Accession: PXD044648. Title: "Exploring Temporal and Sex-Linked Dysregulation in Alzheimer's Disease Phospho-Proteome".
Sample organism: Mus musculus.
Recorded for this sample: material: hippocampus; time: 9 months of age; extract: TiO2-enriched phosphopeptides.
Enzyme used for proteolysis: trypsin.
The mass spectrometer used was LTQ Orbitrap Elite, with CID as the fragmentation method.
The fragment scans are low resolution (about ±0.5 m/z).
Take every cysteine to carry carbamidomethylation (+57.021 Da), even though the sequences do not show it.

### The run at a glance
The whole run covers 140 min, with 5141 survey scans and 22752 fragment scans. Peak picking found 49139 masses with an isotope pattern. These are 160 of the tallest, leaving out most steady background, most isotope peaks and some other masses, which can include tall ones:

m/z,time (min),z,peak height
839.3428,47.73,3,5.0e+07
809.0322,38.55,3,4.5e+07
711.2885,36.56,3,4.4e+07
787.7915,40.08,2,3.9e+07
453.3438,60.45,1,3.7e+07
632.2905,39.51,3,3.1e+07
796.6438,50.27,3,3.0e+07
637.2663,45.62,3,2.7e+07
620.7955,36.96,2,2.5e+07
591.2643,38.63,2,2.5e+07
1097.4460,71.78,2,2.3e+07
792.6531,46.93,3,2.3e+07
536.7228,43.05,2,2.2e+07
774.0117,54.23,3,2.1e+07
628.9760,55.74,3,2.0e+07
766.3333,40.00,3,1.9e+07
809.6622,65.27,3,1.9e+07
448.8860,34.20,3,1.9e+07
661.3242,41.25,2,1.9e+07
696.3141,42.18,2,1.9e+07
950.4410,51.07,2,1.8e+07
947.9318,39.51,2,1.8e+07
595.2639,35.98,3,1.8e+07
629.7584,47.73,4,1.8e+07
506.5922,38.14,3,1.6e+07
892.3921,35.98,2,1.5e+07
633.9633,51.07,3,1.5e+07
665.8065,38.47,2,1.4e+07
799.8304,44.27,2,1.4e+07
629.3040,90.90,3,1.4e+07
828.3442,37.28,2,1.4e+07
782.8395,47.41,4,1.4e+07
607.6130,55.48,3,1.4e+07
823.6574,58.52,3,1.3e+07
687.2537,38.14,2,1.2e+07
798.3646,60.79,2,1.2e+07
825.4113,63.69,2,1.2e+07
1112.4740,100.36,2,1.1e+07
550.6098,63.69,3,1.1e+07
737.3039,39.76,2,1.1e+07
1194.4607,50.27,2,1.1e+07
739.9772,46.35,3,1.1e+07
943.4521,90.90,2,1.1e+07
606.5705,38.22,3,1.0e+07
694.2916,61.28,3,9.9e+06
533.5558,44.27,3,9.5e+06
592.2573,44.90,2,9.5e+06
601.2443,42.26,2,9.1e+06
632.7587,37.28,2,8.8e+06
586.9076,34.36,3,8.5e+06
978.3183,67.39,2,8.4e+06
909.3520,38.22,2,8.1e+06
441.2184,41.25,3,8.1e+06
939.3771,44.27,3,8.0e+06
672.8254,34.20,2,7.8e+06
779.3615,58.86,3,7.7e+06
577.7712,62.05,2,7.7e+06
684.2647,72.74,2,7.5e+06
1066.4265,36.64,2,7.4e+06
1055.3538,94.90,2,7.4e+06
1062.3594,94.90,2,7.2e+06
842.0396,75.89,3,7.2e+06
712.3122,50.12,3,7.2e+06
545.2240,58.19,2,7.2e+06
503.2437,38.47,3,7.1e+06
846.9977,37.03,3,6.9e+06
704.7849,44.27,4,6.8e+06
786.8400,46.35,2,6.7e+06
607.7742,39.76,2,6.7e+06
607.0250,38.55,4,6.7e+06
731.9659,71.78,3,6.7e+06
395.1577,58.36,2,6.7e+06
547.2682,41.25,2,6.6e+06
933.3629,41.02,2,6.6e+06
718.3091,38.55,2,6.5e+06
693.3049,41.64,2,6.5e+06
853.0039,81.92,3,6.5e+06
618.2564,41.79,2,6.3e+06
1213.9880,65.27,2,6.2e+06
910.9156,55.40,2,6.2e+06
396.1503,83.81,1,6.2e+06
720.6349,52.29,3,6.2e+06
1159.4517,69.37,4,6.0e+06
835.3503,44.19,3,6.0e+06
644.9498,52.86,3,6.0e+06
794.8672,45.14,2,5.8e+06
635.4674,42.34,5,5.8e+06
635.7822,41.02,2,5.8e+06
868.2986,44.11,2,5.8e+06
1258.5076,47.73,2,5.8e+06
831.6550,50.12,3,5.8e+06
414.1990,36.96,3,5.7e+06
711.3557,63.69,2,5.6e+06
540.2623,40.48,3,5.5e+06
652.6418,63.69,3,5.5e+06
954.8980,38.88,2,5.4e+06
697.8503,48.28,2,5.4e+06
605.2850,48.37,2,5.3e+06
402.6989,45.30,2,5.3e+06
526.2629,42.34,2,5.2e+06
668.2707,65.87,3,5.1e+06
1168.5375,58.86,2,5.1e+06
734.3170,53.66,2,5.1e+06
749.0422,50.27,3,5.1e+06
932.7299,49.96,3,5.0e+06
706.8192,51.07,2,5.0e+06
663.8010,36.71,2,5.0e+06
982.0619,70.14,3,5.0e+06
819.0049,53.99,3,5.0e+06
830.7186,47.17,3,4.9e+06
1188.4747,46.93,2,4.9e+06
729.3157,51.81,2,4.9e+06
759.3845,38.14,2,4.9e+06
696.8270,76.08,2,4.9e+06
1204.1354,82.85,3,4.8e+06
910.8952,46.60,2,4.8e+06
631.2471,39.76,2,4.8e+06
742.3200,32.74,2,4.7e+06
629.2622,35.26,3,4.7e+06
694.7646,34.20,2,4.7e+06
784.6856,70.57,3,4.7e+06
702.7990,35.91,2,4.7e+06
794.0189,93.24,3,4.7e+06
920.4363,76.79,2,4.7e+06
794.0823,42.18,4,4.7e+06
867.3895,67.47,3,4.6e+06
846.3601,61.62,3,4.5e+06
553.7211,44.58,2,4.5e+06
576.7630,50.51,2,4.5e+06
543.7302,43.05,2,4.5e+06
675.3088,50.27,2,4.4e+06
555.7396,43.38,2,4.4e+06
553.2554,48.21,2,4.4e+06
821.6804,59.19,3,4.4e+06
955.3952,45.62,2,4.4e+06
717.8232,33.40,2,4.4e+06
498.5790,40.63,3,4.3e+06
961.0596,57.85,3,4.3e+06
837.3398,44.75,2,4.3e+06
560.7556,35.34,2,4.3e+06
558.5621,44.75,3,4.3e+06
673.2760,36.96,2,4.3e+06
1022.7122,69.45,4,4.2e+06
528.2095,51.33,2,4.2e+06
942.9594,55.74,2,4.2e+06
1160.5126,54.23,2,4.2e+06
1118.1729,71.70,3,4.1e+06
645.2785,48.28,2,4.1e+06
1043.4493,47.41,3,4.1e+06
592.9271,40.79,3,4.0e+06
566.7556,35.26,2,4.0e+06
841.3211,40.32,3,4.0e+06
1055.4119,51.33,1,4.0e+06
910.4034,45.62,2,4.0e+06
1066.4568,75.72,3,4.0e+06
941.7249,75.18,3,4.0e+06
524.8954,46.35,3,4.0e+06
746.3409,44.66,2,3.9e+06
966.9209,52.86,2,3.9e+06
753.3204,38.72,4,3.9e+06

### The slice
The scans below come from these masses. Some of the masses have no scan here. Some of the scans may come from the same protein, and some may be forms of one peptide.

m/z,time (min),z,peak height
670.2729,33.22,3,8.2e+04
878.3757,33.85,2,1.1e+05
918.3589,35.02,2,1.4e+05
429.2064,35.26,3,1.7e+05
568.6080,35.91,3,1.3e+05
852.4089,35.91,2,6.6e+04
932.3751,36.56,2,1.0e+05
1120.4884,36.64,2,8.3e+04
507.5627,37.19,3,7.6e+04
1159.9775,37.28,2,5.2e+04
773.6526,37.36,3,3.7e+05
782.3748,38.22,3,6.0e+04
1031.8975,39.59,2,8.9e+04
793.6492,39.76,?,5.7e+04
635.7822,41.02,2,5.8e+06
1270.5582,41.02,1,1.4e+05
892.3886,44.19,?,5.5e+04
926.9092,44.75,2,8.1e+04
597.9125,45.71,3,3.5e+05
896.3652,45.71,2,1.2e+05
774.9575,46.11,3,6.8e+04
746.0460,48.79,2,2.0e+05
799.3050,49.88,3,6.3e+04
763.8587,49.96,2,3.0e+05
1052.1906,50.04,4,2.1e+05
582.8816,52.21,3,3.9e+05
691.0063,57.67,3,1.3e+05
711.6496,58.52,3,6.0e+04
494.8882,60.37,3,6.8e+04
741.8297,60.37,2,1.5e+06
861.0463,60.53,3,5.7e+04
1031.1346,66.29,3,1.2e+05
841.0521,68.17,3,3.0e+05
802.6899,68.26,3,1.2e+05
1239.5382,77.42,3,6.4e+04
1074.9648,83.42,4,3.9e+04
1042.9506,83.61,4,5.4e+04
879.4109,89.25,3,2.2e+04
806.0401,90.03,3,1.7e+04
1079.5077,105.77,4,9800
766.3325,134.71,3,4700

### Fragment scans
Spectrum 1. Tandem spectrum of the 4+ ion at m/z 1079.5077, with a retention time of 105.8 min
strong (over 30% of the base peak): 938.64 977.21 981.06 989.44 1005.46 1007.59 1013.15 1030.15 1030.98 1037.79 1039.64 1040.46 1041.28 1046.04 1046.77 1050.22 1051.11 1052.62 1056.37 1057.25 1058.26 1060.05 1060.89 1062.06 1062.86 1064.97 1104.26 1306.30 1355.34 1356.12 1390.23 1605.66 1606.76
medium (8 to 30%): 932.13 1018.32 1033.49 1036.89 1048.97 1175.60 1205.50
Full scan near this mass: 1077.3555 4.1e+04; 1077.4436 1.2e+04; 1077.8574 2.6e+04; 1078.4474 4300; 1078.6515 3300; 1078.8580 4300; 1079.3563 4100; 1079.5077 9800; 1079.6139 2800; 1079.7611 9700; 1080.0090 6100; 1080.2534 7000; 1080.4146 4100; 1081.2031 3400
Matches: no confident match

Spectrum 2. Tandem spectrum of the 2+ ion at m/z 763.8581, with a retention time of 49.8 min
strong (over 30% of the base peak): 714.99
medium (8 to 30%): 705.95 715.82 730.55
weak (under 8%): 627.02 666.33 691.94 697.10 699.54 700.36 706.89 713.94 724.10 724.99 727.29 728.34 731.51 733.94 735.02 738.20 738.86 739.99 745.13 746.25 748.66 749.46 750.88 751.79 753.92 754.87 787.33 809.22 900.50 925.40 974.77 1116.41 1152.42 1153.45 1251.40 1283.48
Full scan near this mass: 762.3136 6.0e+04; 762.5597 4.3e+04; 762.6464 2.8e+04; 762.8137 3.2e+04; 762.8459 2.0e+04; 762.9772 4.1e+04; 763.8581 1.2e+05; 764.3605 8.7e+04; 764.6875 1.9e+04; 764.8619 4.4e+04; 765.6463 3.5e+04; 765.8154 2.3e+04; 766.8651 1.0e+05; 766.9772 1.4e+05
Matches:
  RSS[Phospho]SELSPEVVEK 0.50
  RS[Phospho]SSELSPEVVEK 0.25
  RSSS[Phospho]ELSPEVVEK 0.25
These differ only in where the modification sits.
Protein: Serine/arginine repetitive matrix protein 2 (Srrm2, Q8BTI8)
Peak annotations under the best match: 700.36: y6, 714.99: precursor-H3PO4++, 787.33: y7, 809.22: b7-H2O, 1116.41: y10, 1152.42: b10, 1153.45: b11-H3PO4, 1251.40: b11

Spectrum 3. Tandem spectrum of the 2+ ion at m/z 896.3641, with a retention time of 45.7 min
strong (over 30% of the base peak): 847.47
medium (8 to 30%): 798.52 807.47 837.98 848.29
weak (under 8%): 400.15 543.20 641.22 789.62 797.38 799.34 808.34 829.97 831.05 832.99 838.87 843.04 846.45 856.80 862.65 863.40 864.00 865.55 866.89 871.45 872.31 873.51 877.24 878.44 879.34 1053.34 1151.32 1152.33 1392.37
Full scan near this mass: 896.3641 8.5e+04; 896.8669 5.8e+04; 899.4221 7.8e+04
Matches:
  GWRPS[Phospho]SREDS[Phospho]VEAR 0.30
  GWRPSS[Phospho]REDS[Phospho]VEAR 0.25
  other 0.45
These differ only in where the modification sits.
Protein: Chromogranin-A (Chga, P26339), if the peptide is right
Peak annotations under the best match: 543.20: y5-H3PO4, 641.22: y5, 847.47: precursor-H3PO4++, 1053.34: b9-H3PO4, 1151.32: b9, 1152.33: b9 isotope

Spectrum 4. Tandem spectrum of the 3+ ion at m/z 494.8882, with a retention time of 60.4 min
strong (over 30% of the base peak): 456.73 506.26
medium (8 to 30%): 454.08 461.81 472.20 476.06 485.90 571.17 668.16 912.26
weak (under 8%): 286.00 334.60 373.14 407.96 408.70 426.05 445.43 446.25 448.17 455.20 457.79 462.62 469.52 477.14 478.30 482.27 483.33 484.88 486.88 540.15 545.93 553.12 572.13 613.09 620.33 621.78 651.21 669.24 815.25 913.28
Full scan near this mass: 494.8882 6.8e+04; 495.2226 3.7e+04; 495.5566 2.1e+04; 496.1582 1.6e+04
Matches:
  EQDVVPFQES[Phospho]PK 0.99
Protein: SH3 and multiple ankyrin repeat domains protein 1 (Shank1, D3YZU5)
Peak annotations: 373.14: b3, 454.08: b4-H2O, 455.20: b4-H2O isotope, 456.73: y7++, 461.81: precursor-H3PO4+++, 472.20: b4 or b8++, 506.26: y8++, 540.15: y4, 553.12: b5-H2O, 571.17: b5, 572.13: b5 isotope, 613.09: y10++, 668.16: y5, 669.24: y5 isotope, 912.26: y7, 913.28: y7 isotope

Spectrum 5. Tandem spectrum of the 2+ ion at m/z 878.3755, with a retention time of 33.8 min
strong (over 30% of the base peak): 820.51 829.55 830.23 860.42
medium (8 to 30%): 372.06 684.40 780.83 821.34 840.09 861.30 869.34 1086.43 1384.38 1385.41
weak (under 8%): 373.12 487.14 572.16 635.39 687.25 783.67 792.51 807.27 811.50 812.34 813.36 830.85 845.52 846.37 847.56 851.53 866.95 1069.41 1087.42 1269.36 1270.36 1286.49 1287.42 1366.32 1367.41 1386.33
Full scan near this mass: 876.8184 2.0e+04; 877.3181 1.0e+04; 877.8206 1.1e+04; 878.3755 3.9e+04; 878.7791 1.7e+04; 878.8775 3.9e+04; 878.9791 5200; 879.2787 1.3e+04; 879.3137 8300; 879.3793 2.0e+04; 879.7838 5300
Matches:
  ATTDNS[Phospho]PSSKAEDGPAK 0.80
  other 0.20
Protein: Neuromodulin (Gap43, P06837), if the peptide is right
Peak annotations: 372.06: y4, 373.12: y4 isotope, 487.14: y5, 572.16: b6-H3PO4, 684.40: y13++, 687.25: y7, 829.55: precursor-H3PO4++, 869.34: precursor-H2O++, 1086.43: y11, 1087.42: y11 isotope, 1269.36: b12, 1270.36: b12 isotope, 1286.49: b13-H3PO4, 1287.42: b13-H3PO4 isotope, 1366.32: b13-H2O, 1384.38: b13, 1385.41: b13 isotope

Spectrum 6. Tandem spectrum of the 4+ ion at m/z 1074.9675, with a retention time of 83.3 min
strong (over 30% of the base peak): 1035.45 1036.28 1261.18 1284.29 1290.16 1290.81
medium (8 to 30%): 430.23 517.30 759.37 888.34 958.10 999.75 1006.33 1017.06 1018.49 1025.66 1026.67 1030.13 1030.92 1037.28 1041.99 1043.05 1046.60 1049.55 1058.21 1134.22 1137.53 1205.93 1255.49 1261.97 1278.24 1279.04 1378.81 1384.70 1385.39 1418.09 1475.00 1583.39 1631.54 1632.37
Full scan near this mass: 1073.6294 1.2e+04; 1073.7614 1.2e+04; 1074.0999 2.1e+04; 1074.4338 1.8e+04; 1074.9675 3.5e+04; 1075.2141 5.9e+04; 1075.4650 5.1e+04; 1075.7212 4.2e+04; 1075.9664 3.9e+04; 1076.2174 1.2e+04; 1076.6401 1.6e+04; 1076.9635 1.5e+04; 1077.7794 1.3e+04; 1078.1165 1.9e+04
Matches:
  KQQQQQQQQQQQEQQHSSFEDELS[Phospho]EVFENQSPDAK 0.40
  KQQQQQQQQQQQEQQHSS[Phospho]FEDELSEVFENQSPDAK 0.25
  KQQQQQQQQQQQEQQHS[Phospho]SFEDELSEVFENQSPDAK 0.20
These differ only in where the modification sits.
Protein: Chromogranin-A (Chga, P26339)
Peak annotations under the best match: 430.23: y4, 517.30: y5, 759.37: y7, 888.34: y8, 1006.33: y25+++ or b24-H2O+++, 1018.49: y9-NH3, 1025.66: b8, 1035.45: y9, 1134.22: y28+++, 1137.53: b27+++, 1255.49: b20++, 1261.18: b30+++, 1290.16: b31+++, 1631.54: b26++

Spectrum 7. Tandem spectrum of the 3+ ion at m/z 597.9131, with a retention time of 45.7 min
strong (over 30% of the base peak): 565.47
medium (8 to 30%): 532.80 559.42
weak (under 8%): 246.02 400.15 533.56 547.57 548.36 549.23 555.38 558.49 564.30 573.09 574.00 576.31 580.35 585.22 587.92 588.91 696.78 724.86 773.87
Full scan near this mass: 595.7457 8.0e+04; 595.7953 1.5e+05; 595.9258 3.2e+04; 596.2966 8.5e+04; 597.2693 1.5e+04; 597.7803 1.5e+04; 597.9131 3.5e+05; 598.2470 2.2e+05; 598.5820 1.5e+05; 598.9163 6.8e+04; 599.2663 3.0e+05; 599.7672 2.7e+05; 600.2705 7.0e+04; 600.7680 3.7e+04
Matches:
  GWRPS[Phospho]SREDS[Phospho]VEAR 0.45
  GWRPSS[Phospho]REDS[Phospho]VEAR 0.35
  GWRPS[Phospho]S[Phospho]REDSVEAR 0.10
These differ only in where the modification sits.
Protein: Chromogranin-A (Chga, P26339)
Peak annotations under the best match: 565.47: precursor-H3PO4+++, 696.78: y11++

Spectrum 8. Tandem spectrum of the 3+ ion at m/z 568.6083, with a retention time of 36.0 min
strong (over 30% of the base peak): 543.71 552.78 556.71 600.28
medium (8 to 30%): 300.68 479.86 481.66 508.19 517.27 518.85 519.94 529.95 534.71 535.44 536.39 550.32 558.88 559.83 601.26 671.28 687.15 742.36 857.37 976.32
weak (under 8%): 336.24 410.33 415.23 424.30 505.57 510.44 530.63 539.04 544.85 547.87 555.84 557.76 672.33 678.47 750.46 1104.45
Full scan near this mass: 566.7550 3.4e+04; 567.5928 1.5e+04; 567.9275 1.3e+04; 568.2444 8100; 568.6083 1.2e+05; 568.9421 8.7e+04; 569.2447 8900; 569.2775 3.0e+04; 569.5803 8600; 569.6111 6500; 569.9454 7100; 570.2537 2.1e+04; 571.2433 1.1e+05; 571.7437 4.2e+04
Matches:
  KEGDGSATTDAAPATSPK 0.90
Protein: Neuromodulin (Gap43, P06837)
Peak annotations: 300.68: y6++, 336.24: y7++, 424.30: b9++, 479.86: y10++, 481.66: b10++, 508.19: b11-H2O++, 517.27: b11++, 530.63: y11++, 543.71: b12-H2O++, 552.78: b12++, 556.71: y12-H2O++, 600.28: y6, 671.28: y7, 672.33: y7 isotope, 678.47: b15-H2O++, 742.36: y8, 857.37: y9, 1104.45: b12

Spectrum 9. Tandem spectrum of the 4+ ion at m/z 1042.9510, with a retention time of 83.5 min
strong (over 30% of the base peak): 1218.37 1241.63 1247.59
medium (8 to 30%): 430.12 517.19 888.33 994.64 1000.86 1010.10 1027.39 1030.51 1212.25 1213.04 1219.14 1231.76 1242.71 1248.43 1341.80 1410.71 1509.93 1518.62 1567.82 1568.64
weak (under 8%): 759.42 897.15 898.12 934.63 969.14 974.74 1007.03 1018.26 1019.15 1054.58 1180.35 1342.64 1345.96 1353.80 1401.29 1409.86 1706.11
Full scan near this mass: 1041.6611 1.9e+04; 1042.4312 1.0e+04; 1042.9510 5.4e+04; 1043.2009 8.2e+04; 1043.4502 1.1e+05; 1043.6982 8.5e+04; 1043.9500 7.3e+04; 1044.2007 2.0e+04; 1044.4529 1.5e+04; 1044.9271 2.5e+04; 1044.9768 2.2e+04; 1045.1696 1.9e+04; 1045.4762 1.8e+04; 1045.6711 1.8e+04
Matches:
  QQQQQQQQQQQEQQHSS[Phospho]FEDELSEVFENQSPDAK 0.35
  QQQQQQQQQQQEQQHS[Phospho]SFEDELSEVFENQSPDAK 0.25
  QQQQQQQQQQQEQQHSSFEDELS[Phospho]EVFENQSPDAK 0.25
These differ only in where the modification sits.
Protein: Chromogranin-A (Chga, P26339)
Peak annotations under the best match: 430.12: y4, 517.19: y5, 759.42: y7, 888.33: y8, 897.15: b7, 1010.10: b16++, 1027.39: y18-H3PO4++, 1218.37: b29+++, 1231.76: b19++, 1353.80: b21++, 1401.29: b22-H2O++, 1518.62: b25-H3PO4++ or b24++, 1567.82: b25++, 1706.11: b27++

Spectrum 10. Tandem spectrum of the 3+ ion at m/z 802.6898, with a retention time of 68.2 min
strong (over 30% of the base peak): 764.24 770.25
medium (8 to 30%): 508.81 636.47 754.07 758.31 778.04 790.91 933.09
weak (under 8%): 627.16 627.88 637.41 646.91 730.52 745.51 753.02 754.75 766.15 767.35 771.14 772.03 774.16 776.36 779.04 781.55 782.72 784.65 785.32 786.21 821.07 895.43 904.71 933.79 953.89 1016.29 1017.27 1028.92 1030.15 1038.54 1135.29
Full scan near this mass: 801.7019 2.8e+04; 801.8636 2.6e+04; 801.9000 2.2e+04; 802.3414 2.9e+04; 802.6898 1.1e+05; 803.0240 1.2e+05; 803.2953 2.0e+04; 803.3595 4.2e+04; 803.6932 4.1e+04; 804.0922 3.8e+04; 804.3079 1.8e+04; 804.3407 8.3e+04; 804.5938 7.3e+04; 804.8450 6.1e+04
Matches:
  EDSPLGS[Phospho]PGSQPGTPDEQPVFGK 0.80
  EDS[Phospho]PLGSPGSQPGTPDEQPVFGK 0.05
  other 0.15
These differ only in where the modification sits.
Protein: Ermin (Ermn, Q5EBJ4)
Peak annotations under the best match: 508.81: y9++, 636.47: y12++ or b13-H2O++, 646.91: b14-H3PO4++, 753.02: b16-H3PO4++, 766.15: b7, 770.25: precursor-H3PO4+++, 821.07: y16++, 933.09: y18++, 1135.29: b11

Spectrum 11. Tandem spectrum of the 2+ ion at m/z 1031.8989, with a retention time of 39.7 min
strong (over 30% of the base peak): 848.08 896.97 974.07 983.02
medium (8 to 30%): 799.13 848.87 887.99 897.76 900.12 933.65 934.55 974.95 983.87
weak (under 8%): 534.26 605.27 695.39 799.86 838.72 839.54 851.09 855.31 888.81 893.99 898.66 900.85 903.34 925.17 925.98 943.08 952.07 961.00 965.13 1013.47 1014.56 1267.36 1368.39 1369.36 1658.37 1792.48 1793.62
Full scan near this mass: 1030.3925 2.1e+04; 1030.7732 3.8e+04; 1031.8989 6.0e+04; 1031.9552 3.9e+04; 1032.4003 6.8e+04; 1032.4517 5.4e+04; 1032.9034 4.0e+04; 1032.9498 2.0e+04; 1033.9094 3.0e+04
Matches:
  AAQPPTETAES[Phospho]S[Phospho]QAEEEK 0.65
  AAQPPTET[Phospho]AES[Phospho]SQAEEEK 0.15
  AAQPPTET[Phospho]AESS[Phospho]QAEEEK 0.15
These differ only in where the modification sits.
Protein: Neuromodulin (Gap43, P06837)
Peak annotations under the best match: 534.26: y4, 605.27: y5, 695.39: b7, 799.13: y14-H3PO4++, 848.08: y14++ or y15-H3PO4++, 887.99: y15-H2O++, 896.97: y15++, 900.12: y7, 961.00: y16++, 983.02: precursor-H3PO4++, 1267.36: y10, 1368.39: y11, 1369.36: y11 isotope, 1658.37: b15, 1792.48: y15, 1793.62: y15 isotope

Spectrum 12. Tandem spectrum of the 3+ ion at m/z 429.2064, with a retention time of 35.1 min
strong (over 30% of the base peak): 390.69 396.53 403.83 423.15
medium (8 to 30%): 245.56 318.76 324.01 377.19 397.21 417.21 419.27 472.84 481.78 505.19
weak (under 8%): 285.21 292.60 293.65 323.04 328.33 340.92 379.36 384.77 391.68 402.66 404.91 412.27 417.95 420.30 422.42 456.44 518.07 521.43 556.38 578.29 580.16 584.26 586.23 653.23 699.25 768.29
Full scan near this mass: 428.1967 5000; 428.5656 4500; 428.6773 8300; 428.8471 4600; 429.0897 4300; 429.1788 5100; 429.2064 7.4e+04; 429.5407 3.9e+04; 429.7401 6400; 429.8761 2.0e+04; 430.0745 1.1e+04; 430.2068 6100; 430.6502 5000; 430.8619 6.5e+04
Matches:
  KNSSTSTSSSGSR 0.75
  GHARASGDAGSGSR 0.15
Different peptides fit this precursor.
Protein: G-protein coupled receptor 161 (Gpr161, B2RPY5), if the peptide is right
Peak annotations under the best match: 318.76: y3, 384.77: y8++, 397.21: b8++, 417.21: b4, 423.15: precursor-H2O+++, 518.07: b5, 580.16: y6, 768.29: y8

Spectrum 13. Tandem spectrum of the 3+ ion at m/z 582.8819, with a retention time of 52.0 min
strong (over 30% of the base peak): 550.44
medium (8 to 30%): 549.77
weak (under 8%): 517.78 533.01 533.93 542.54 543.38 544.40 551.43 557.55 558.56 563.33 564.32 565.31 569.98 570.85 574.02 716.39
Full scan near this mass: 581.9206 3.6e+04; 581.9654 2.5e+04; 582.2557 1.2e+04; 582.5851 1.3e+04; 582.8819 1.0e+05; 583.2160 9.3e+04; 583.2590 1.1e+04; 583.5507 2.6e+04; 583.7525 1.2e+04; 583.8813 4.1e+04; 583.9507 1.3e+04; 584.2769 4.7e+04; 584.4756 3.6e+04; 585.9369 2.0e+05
Matches:
  FSHS[Phospho]YLS[Phospho]DSDTEAK 0.10
  FSHS[Phospho]YLSDS[Phospho]DTEAK 0.10
  FSHSYLS[Phospho]DS[Phospho]DTEAK 0.05
  FS[Phospho]HSYLS[Phospho]DSDTEAK 0.05
  other 0.70
These differ only in where the modification sits.
Protein: Unconventional myosin-XVIIIa (Myo18a, Q9JMH9), if the peptide is right
Peak annotations under the best match: 550.44: precursor-H3PO4+++, 716.39: b12-H3PO4++

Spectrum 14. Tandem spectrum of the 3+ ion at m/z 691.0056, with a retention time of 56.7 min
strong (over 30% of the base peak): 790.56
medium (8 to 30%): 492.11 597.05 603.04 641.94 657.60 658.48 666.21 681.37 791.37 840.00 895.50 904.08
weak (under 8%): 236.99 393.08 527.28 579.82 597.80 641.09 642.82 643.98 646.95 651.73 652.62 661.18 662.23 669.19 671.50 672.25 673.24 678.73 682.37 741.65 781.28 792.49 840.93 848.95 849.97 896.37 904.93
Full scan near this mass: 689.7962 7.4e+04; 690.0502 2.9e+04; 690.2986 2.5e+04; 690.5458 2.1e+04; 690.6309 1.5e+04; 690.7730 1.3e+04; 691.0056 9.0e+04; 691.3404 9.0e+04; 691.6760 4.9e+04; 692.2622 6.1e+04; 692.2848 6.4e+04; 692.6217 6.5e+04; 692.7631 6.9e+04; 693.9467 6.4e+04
Matches:
  TYQVPPVQPAS[Phospho]PGSHNALK 0.80
  TYQVPPVQPASPGS[Phospho]HNALK 0.10
These differ only in where the modification sits.
Protein: WD repeat-containing protein 7 (Wdr7, Q920I9)
Peak annotations under the best match: 236.99: a2, 393.08: b3, 492.11: b4, 579.82: y11++, 597.05: y17-H2O+++, 603.04: y17+++, 657.60: y18+++, 673.24: b12++, 790.56: y15++, 840.00: y16++, 904.08: y17++

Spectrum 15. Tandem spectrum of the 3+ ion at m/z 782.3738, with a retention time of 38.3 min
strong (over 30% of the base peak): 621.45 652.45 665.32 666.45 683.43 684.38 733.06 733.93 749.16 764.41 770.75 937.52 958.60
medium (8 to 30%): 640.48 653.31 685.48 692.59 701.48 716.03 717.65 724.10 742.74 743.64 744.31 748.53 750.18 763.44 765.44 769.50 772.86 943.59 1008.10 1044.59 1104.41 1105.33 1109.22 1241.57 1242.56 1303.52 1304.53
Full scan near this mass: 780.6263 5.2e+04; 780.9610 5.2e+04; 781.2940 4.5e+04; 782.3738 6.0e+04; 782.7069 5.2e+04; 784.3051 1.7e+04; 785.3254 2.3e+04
Compared with scan 8, the neutral mass is about 641.30 Da heavier. The peaks in common include scan 8's b12. Shifted by that mass, divided by the ion's charge: that scan's y6 to 1241.57 (y12 here), y6++ to 621.45 (y12++ here).
Matches:
  KEGDGSATTDAAPATSPKAEEPSK 0.90
Protein: Neuromodulin (Gap43, P06837)
Peak annotations: 621.45: y12++, 692.59: y14++, 943.59: b20++, 958.60: y20++, 1008.10: b21++, 1044.59: y22++, 1104.41: b12, 1105.33: b12 isotope, 1109.22: y23++, 1241.57: y12, 1242.56: y12 isotope

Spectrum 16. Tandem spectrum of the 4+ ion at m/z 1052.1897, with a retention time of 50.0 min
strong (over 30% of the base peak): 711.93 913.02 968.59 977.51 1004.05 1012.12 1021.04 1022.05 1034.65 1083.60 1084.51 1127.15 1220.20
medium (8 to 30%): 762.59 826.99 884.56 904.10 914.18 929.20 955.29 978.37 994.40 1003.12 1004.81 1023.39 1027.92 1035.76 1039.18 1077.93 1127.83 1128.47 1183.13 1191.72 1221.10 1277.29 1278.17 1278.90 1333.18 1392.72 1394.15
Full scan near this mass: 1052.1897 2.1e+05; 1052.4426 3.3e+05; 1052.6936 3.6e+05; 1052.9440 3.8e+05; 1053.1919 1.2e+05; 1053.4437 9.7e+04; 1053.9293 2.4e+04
Matches:
  HQPGQESTQQSDVTEDGESPEDPSGTEGQLS[Phospho]EEEKPEK 0.40
  HQPGQESTQQSDVTEDGESPEDPS[Phospho]GTEGQLSEEEKPEK 0.30
  HQPGQESTQQSDVTEDGESPEDPSGT[Phospho]EGQLSEEEKPEK 0.15
These differ only in where the modification sits.
Protein: Seipin (Bscl2, Q9Z2E9)
Peak annotations under the best match: 711.93: b13++, 762.59: b14++, 826.99: b15++, 884.56: b16++, 913.02: b17++ or y16++, 977.51: b18++, 1012.12: b19-H2O++, 1021.04: b19++, 1027.92: precursor-H3PO4++++, 1034.65: y19-H3PO4++, 1083.60: y19++, 1127.15: y20++, 1191.72: y21++ or b22++, 1220.20: y22++, 1333.18: y24-H2O++, 1392.72: y25++

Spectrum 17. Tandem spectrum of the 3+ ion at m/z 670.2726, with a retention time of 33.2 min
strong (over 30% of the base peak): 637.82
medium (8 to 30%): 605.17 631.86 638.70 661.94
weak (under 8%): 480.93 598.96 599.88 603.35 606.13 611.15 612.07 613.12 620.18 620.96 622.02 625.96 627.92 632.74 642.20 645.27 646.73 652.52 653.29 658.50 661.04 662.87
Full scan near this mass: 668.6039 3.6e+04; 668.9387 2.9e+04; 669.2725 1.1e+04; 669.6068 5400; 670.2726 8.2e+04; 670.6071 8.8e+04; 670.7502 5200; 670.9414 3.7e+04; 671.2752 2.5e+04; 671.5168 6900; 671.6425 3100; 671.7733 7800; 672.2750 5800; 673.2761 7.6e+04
Matches:
  GGS[Phospho]GYHSRS[Phospho]PTRQESSR 0.35
  GGSGYHS[Phospho]RS[Phospho]PTRQESSR 0.20
  GGSGY[Phospho]HSRS[Phospho]PTRQESSR 0.05
  GGS[Phospho]GYHS[Phospho]RSPTRQESSR 0.05
  other 0.35
These differ only in where the modification sits.
Protein: Serine/arginine repetitive matrix protein 2 (Srrm2, Q8BTI8), if the peptide is right
Peak annotations under the best match: 480.93: y8++, 637.82: precursor-H3PO4+++, 642.20: y10++

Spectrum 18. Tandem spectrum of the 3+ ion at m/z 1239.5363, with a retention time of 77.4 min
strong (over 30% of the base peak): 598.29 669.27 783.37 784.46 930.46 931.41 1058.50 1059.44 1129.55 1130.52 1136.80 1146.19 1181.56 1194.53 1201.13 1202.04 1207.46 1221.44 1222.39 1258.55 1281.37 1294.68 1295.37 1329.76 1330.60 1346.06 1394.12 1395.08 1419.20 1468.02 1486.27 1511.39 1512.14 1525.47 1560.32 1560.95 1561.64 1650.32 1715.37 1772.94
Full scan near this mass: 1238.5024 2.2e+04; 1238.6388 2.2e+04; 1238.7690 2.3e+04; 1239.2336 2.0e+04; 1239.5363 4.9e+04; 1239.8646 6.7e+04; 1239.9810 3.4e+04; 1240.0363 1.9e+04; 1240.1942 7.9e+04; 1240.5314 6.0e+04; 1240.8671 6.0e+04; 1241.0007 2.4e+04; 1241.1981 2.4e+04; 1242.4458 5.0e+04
Matches:
  GVNFAEEPMRSDS[Phospho]ENGEEEEAAEAGAFNAPVINR 0.50
  GVNFAEEPMRS[Phospho]DSENGEEEEAAEAGAFNAPVINR 0.40
These differ only in where the modification sits.
Protein: cAMP-dependent protein kinase type II-beta regulatory subunit (Prkar2b, P31324)
Peak annotations under the best match: 598.29: y5, 669.27: y6, 783.37: y7, 784.46: y7 isotope, 930.46: y8, 931.41: y8 isotope, 1058.50: y10, 1059.44: y10 isotope, 1129.55: y11, 1130.52: y11 isotope, 1194.53: b21++, 1201.13: y23-H3PO4++, 1258.55: y12, 1294.68: b23++, 1329.76: y13 or b24++, 1394.12: b26++, 1468.02: b27++, 1560.32: b29++, 1650.32: y30++

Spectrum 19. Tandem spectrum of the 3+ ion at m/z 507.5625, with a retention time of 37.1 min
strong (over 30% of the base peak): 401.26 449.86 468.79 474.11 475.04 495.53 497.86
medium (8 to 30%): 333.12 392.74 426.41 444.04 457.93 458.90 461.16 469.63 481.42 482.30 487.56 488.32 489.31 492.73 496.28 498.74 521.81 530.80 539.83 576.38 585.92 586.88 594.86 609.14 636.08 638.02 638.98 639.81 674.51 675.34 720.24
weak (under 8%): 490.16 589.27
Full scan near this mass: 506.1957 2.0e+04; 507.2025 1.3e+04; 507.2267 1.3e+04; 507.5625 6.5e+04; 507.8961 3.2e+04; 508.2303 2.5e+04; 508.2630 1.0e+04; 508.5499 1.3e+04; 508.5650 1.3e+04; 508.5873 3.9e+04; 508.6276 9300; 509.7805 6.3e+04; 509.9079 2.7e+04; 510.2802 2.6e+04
Matches:
  KES[Phospho]PPTPDQGAASR 0.75
  KESPPT[Phospho]PDQGAASR 0.10
These differ only in where the modification sits.
Protein: Serine/threonine-protein kinase PAK 5 (Pak5, Q8C015)
Peak annotations under the best match: 333.12: y3, 401.26: y8++, 461.16: y5, 530.80: b9++, 589.27: y6, 594.86: b11++, 720.24: b6

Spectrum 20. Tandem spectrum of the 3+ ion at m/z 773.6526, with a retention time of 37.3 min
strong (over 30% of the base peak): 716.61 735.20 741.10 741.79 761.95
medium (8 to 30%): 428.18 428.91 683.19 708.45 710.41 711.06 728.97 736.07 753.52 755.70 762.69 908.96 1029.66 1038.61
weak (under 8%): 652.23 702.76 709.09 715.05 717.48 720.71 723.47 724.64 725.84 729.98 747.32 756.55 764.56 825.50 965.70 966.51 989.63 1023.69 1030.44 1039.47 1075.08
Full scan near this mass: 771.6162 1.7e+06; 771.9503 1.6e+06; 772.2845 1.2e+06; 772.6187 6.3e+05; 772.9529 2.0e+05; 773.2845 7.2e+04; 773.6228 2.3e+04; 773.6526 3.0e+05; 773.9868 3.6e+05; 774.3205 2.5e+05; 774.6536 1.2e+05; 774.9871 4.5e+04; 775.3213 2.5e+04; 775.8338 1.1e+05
Matches:
  ATTDNS[Phospho]PSS[Phospho]KAEDGPAKEEPK 0.45
  ATTDNS[Phospho]PS[Phospho]SKAEDGPAKEEPK 0.35
  other 0.20
These differ only in where the modification sits.
Protein: Neuromodulin (Gap43, P06837), if the peptide is right
Peak annotations under the best match: 652.23: b6-H2O, 716.61: y19+++, 741.10: precursor-H3PO4+++, 825.50: y15++, 908.96: y16++, 989.63: b19-H3PO4++, 1023.69: y18++, 1029.66: b19-H2O++, 1038.61: b19++

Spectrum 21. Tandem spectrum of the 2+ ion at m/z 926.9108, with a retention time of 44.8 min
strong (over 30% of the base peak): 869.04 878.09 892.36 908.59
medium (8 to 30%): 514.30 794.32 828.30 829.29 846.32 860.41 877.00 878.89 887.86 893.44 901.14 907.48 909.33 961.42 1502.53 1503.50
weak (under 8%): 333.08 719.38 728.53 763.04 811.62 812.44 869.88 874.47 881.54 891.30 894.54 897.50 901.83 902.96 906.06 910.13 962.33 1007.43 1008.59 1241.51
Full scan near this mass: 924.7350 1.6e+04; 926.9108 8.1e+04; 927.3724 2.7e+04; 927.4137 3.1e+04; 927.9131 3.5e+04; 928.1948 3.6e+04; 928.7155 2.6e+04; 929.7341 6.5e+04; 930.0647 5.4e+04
Matches:
  TELCENVDPNS[Phospho]PAAKK 0.90
Protein: Metabotropic glutamate receptor 7 (Grm7, Q68ED2)
Peak annotations: 514.30: y5, 719.38: a6, 763.04: y14-H3PO4++, 794.32: y8-H3PO4, 828.30: b7-H2O, 829.29: b7-NH3, 846.32: b7, 874.47: y8-H2O, 878.09: precursor-H3PO4++, 892.36: y8, 909.33: y9-H3PO4, 961.42: b8, 962.33: b8 isotope, 1007.43: y9, 1241.51: b11-H3PO4

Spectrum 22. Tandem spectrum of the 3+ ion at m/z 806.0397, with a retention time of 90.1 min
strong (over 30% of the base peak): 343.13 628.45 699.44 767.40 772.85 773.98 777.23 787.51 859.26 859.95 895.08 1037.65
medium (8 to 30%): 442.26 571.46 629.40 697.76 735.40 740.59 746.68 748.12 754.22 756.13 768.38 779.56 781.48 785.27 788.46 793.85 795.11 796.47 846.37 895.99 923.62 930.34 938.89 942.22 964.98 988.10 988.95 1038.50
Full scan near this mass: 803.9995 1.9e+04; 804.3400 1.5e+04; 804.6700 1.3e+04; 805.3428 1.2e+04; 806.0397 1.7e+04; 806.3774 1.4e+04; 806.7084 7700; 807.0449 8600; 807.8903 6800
Matches:
  TALPTS[Phospho]GS[Phospho]STGELELLAGEVPAR 0.10
  T[Phospho]ALPTS[Phospho]GSSTGELELLAGEVPAR 0.10
  TALPTS[Phospho]GSS[Phospho]TGELELLAGEVPAR 0.10
  T[Phospho]ALPTSGS[Phospho]STGELELLAGEVPAR 0.10
  other 0.60
These differ only in where the modification sits.
Protein: Epsin-1 (Epn1, Q80VP1), if the peptide is right
Peak annotations under the best match: 343.13: y3, 442.26: y4, 571.46: y5, 628.45: y6, 629.40: y6 isotope, 699.44: y7, 746.68: b14++, 754.22: b15-H3PO4++, 777.23: b8-H3PO4, 793.85: b15-H2O++, 859.26: b16++, 895.08: b17++, 923.62: b18++, 938.89: b19-H3PO4++, 988.10: b19++, 1037.65: b20++

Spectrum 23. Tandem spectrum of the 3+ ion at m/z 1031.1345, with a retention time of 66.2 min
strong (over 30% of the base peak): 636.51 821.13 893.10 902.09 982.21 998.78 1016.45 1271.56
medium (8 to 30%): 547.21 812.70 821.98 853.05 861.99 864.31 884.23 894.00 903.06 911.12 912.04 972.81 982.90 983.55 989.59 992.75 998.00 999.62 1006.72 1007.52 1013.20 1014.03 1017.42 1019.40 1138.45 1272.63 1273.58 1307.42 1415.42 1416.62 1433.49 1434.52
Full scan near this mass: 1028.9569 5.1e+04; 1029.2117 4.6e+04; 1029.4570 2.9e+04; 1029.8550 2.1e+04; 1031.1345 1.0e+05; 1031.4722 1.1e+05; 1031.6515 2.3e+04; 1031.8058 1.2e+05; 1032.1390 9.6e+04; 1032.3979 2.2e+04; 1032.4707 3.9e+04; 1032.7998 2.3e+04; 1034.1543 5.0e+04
Matches:
  EESLAREDS[Phospho]PLGSPGSQPGTPDEQPVFGK 0.60
  EES[Phospho]LAREDSPLGSPGSQPGTPDEQPVFGK 0.25
  EESLAREDSPLGS[Phospho]PGSQPGTPDEQPVFGK 0.05
These differ only in where the modification sits.
Protein: Ermin (Ermn, Q5EBJ4)
Peak annotations under the best match: 547.21: y5, 636.51: y12++, 821.13: y16++, 861.99: b17-H3PO4++, 864.31: y17++, 893.10: y18++, 902.09: b17-H2O++, 911.12: b17++, 989.59: b20-H3PO4++ or y20-NH3++, 998.00: y20++, 998.78: precursor-H3PO4+++, 1016.45: y9, 1017.42: y9 isotope, 1271.56: y12, 1272.63: y12 isotope, 1307.42: b11, 1433.49: b13-H2O, 1434.52: b13-H2O isotope

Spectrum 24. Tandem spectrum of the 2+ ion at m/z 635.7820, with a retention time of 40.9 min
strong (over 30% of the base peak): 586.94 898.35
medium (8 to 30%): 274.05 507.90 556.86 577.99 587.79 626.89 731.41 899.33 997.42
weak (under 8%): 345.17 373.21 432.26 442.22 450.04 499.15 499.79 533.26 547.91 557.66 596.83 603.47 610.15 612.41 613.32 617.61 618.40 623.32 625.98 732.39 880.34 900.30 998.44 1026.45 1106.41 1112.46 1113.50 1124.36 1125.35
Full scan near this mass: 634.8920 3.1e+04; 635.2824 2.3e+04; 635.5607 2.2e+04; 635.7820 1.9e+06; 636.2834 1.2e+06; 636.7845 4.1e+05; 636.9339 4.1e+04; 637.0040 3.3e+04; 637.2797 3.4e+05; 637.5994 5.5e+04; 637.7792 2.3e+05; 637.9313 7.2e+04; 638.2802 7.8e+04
Matches:
  SADVS[Phospho]PTTEGVK 0.99
Protein: Tripartite motif-containing protein 2 (Trim2, Q9ESN6)
Peak annotations: 274.05: b3, 345.17: a4, 373.21: b4, 432.26: y4, 442.22: b5-H3PO4, 499.15: y9++, 507.90: y10-H3PO4++, 533.26: y5, 556.86: y10++, 586.94: precursor-H3PO4++, 626.89: precursor-H2O++, 731.41: y7, 732.39: y7 isotope, 880.34: y8-H2O, 898.35: y8, 899.33: y8 isotope, 997.42: y9, 998.44: y9 isotope, 1026.45: b11-H3PO4, 1106.41: b11-H2O, 1112.46: y10, 1113.50: y10 isotope, 1124.36: b11, 1125.35: b11 isotope

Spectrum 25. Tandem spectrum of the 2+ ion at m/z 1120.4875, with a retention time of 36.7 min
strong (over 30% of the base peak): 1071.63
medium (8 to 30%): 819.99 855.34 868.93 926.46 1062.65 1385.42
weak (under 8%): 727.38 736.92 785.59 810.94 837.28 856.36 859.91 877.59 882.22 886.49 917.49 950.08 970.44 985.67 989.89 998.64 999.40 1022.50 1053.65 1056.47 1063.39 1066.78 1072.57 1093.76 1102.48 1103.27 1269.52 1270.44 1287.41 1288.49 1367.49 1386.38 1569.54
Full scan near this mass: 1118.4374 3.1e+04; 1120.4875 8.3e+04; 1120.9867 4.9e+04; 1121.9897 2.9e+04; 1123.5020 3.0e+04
Matches:
  ATTDN[Deamidated]SPS[Phospho]SKAEDGPAKEEPK 0.80
  other 0.20
Protein: Neuromodulin (Gap43, P06837), if the peptide is right
Peak annotations: 819.99: y16-H3PO4++, 855.34: y8 or b8, 859.91: y16-H2O++, 868.93: y16++, 877.59: y17-H3PO4++, 917.49: y17-H2O++, 926.46: y17++, 950.08: b19-H3PO4++, 970.44: y9, 1071.63: precursor-H3PO4++, 1270.44: b12, 1287.41: b13-H3PO4, 1288.49: b13-H3PO4 isotope, 1385.42: b13, 1386.38: b13 isotope

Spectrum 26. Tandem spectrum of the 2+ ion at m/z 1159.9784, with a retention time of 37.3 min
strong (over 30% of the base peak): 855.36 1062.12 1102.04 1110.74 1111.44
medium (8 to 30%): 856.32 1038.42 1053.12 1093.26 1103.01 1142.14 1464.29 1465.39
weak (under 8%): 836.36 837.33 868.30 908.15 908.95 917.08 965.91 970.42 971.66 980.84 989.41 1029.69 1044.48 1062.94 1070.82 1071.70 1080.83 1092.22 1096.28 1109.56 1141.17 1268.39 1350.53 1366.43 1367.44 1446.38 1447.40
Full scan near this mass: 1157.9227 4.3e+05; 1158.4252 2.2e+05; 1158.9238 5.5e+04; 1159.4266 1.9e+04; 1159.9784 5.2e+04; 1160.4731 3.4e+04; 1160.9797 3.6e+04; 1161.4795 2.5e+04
Matches:
  ATTDNS[Phospho]PS[Phospho]SKAEDGPAKEEPK 0.50
  ATTDNS[Phospho]PSS[Phospho]KAEDGPAKEEPK 0.35
  other 0.15
These differ only in where the modification sits.
Protein: Neuromodulin (Gap43, P06837)
Peak annotations under the best match: 836.36: b8-H3PO4, 855.36: y8, 856.32: y8 isotope, 965.91: y17++, 970.42: y9, 989.41: b19-H3PO4++, 1038.42: b19++ or b20-H3PO4++, 1110.74: precursor-H3PO4++, 1366.43: b13-H3PO4, 1367.44: b13-H3PO4 isotope, 1446.38: b13-H2O, 1464.29: b13, 1465.39: b13 isotope

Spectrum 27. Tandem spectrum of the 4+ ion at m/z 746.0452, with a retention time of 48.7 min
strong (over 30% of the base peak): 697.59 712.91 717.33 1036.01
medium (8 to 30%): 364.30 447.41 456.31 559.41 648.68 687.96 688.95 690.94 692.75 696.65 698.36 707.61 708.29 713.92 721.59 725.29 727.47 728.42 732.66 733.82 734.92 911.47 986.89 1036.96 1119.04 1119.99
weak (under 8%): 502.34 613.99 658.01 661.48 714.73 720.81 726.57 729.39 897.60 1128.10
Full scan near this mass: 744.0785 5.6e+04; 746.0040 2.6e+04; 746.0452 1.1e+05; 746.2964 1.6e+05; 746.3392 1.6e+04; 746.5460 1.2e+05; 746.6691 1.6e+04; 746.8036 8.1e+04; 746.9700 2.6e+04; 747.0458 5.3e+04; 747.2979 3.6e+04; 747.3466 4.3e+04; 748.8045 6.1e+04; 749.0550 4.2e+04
Matches: no confident match

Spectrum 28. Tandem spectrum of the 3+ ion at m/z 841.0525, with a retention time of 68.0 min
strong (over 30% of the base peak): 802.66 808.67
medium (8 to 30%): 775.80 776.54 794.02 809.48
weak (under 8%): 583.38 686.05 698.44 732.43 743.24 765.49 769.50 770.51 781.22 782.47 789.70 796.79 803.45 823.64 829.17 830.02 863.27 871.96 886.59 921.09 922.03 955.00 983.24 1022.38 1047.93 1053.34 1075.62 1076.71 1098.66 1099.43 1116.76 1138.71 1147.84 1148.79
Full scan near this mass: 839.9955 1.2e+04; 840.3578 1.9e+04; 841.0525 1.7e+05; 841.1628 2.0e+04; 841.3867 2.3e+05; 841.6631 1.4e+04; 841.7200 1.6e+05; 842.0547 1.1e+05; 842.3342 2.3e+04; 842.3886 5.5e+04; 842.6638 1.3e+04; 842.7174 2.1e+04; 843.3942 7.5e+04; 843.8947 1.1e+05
Matches: unknown

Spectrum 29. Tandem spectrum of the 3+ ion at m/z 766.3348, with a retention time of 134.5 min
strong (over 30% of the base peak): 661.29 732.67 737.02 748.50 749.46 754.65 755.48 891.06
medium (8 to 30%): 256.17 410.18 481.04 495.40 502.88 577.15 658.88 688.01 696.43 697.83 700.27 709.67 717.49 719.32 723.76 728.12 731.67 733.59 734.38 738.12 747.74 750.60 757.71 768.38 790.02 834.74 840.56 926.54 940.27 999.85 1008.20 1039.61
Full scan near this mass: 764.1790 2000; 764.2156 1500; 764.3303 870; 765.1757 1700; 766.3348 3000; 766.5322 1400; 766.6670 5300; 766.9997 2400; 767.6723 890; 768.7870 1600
Matches:
  EGDGSATTDAAPATS[Phospho]PKAEEPSK 0.65
  EGDGSATTDAAPATSPKAEEPS[Phospho]K 0.15
  EGDGSATTDAAPAT[Phospho]SPKAEEPSK 0.10
These differ only in where the modification sits.
Protein: Neuromodulin (Gap43, P06837)
Peak annotations under the best match: 661.29: y12++, 688.01: y13-H2O++, 697.83: b15-H2O++, 719.32: b8, 732.67: y14++, 790.02: y15++, 840.56: y16++, 891.06: y17++, 926.54: y18++

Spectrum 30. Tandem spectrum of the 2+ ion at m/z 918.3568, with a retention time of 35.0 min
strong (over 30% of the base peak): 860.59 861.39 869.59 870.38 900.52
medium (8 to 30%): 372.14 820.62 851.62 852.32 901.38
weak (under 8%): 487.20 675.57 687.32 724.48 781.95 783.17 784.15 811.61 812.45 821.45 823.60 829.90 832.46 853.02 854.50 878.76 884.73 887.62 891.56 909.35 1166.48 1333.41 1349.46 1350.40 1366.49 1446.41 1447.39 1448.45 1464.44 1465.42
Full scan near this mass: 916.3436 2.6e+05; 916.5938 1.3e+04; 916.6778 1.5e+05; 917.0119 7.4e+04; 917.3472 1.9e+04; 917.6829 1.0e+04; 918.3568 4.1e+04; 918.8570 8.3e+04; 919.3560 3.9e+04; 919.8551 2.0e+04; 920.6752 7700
Matches:
  ATTDNS[Phospho]PSS[Phospho]KAEDGPAK 0.75
  ATTDNS[Phospho]PS[Phospho]SKAEDGPAK 0.25
These differ only in where the modification sits.
Protein: Neuromodulin (Gap43, P06837)
Peak annotations under the best match: 372.14: y4, 487.20: y5, 687.32: y7, 781.95: y14++, 832.46: y15++, 869.59: precursor-H3PO4++, 909.35: precursor-H2O++, 1166.48: y11, 1333.41: y12, 1366.49: b13-H3PO4, 1446.41: b13-H2O, 1447.39: b13-NH3, 1448.45: b13-NH3 isotope, 1464.44: b13, 1465.42: b13 isotope

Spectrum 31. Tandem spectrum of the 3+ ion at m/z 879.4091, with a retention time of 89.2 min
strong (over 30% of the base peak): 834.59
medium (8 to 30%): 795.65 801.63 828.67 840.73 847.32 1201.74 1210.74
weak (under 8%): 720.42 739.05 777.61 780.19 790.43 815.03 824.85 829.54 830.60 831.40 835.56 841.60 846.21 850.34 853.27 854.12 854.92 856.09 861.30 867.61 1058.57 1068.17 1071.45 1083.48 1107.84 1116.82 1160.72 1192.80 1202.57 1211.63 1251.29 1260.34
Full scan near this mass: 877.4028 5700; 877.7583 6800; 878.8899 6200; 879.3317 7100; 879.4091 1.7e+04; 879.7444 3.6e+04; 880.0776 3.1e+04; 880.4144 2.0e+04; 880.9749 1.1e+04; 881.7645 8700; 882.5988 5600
Matches:
  DTQYHPTDITGPLNLS[Phospho]DPSVSTVV 0.30
  DTQYHPTDITGPLNLSDPS[Phospho]VSTVV 0.20
  DTQYHPTDITGPLNLSDPSVS[Phospho]TVV 0.15
  DTQYHPTDIT[Phospho]GPLNLSDPSVSTVV 0.10
  other 0.25
These differ only in where the modification sits.
Protein: Glutamate receptor (Grin1, A2AI14), if the peptide is right
Peak annotations under the best match: 720.42: b13++, 1071.45: b9, 1083.48: y10, 1201.74: b22-H2O++ or y22-H2O++, 1210.74: y22++ or b22++

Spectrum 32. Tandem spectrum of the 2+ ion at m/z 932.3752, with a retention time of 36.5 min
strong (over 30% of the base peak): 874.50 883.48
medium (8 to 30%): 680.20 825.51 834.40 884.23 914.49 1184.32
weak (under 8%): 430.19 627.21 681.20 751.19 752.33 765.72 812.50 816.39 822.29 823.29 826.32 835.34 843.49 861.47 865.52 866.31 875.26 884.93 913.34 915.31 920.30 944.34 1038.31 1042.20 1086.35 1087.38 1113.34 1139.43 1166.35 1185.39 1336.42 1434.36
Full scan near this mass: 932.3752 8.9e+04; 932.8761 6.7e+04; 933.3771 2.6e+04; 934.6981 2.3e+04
Matches:
  KEGDGS[Phospho]ATTDAAPATS[Phospho]PK 0.75
  KEGDGS[Phospho]ATTDAAPAT[Phospho]SPK 0.10
  other 0.15
These differ only in where the modification sits.
Protein: Neuromodulin (Gap43, P06837)
Peak annotations under the best match: 430.19: b4, 627.21: b7-H3PO4, 680.20: y6, 681.20: y6 isotope, 751.19: y7, 752.33: y7 isotope, 822.29: y8, 823.29: y8 isotope, 883.48: precursor-H3PO4++, 920.30: y9-NH3, 944.34: b10-H3PO4, 1042.20: b10, 1086.35: b12-H3PO4, 1087.38: b12-H3PO4 isotope, 1113.34: b11, 1139.43: y11, 1166.35: b12-H2O, 1184.32: b12, 1185.39: b12 isotope, 1336.42: y14-H3PO4, 1434.36: y14

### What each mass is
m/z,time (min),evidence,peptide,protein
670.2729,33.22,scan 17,GGS[Phospho]GYHSRS[Phospho]PTRQESSR (only a guess),"Srrm2, if the peptide is right"
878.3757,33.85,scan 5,ATTDNS[Phospho]PSSKAEDGPAK (uncertain),"Gap43, if the peptide is right"
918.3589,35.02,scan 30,ATTDNS[Phospho]PSS[Phospho]KAEDGPAK (site uncertain),Gap43
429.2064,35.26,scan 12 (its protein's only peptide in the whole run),KNSSTSTSSSGSR (uncertain),"Gpr161, if the peptide is right (rests on one peptide)"
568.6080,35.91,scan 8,KEGDGSATTDAAPATSPK,Gap43
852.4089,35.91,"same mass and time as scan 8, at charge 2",KEGDGSATTDAAPATSPK,Gap43
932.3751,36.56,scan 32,KEGDGS[Phospho]ATTDAAPATS[Phospho]PK (site uncertain),Gap43
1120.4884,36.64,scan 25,ATTDN[Deamidated]SPS[Phospho]SKAEDGPAKEEPK (uncertain),"Gap43, if the peptide is right"
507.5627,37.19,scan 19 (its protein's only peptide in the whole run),KES[Phospho]PPTPDQGAASR (site uncertain),Pak5 (rests on one peptide)
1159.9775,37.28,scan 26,ATTDNS[Phospho]PS[Phospho]SKAEDGPAKEEPK (site uncertain),Gap43
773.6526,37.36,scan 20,ATTDNS[Phospho]PSS[Phospho]KAEDGPAKEEPK (only a guess),"Gap43, if the peptide is right"
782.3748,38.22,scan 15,KEGDGSATTDAAPATSPKAEEPSK,Gap43
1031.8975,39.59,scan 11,AAQPPTETAES[Phospho]S[Phospho]QAEEEK (site uncertain),Gap43
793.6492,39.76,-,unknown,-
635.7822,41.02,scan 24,SADVS[Phospho]PTTEGVK,Trim2
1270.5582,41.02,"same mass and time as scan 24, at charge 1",SADVS[Phospho]PTTEGVK,Trim2
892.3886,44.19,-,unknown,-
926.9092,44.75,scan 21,TELCENVDPNS[Phospho]PAAKK,Grm7
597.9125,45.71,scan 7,GWRPS[Phospho]SREDS[Phospho]VEAR (site uncertain),Chga
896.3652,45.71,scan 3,GWRPS[Phospho]SREDS[Phospho]VEAR (only a guess),"Chga, if the peptide is right"
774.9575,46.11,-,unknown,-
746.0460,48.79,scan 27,unknown,-
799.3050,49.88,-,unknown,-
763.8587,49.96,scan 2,RSS[Phospho]SELSPEVVEK (site uncertain),Srrm2
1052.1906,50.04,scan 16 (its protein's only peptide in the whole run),HQPGQESTQQSDVTEDGESPEDPSGTEGQLS[Phospho]EEEKPEK (site uncertain),Bscl2 (rests on one peptide)
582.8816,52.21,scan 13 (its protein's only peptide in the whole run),FSHS[Phospho]YLS[Phospho]DSDTEAK (only a guess),"Myo18a, if the peptide is right (rests on one peptide)"
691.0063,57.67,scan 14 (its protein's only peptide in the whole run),TYQVPPVQPAS[Phospho]PGSHNALK (site uncertain),Wdr7 (rests on one peptide)
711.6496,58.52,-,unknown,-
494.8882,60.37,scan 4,EQDVVPFQES[Phospho]PK,Shank1
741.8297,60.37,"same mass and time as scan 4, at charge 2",EQDVVPFQES[Phospho]PK,Shank1
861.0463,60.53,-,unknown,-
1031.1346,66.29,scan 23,EESLAREDS[Phospho]PLGSPGSQPGTPDEQPVFGK (site uncertain),Ermn
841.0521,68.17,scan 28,unknown,-
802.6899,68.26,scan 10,EDSPLGS[Phospho]PGSQPGTPDEQPVFGK (site uncertain),Ermn
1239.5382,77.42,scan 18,GVNFAEEPMRSDS[Phospho]ENGEEEEAAEAGAFNAPVINR (site uncertain),Prkar2b
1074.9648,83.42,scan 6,KQQQQQQQQQQQEQQHSSFEDELS[Phospho]EVFENQSPDAK (site uncertain),Chga
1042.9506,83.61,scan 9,QQQQQQQQQQQEQQHSS[Phospho]FEDELSEVFENQSPDAK (site uncertain),Chga
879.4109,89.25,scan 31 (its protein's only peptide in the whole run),DTQYHPTDITGPLNLS[Phospho]DPSVSTVV (only a guess),"Grin1, if the peptide is right (rests on one peptide)"
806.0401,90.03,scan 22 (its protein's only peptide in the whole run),TALPTS[Phospho]GS[Phospho]STGELELLAGEVPAR (only a guess),"Epn1, if the peptide is right (rests on one peptide)"
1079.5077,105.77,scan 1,unknown,-
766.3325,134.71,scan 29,EGDGSATTDAAPATS[Phospho]PKAEEPSK (site uncertain),Gap43

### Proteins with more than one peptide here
- Scans 6, 7 and 9: 3 peptides of Chromogranin-A (Chga, P26339). These scans cover residues 102-136 and 405-418 of its 463 residues. Scan 3 may belong here too.
- Scans 8, 11, 15, 26, 29, 30 and 32: 6 peptides of Neuromodulin (Gap43, P06837). These scans cover residues 81-104, 137-157 and 182-199 of its 227 residues. Scans 5, 20 and 25 may belong here too.
- Scans 10 and 23: 2 peptides of Ermin (Ermn, Q5EBJ4). These scans cover residues 215-243 of its 281 residues.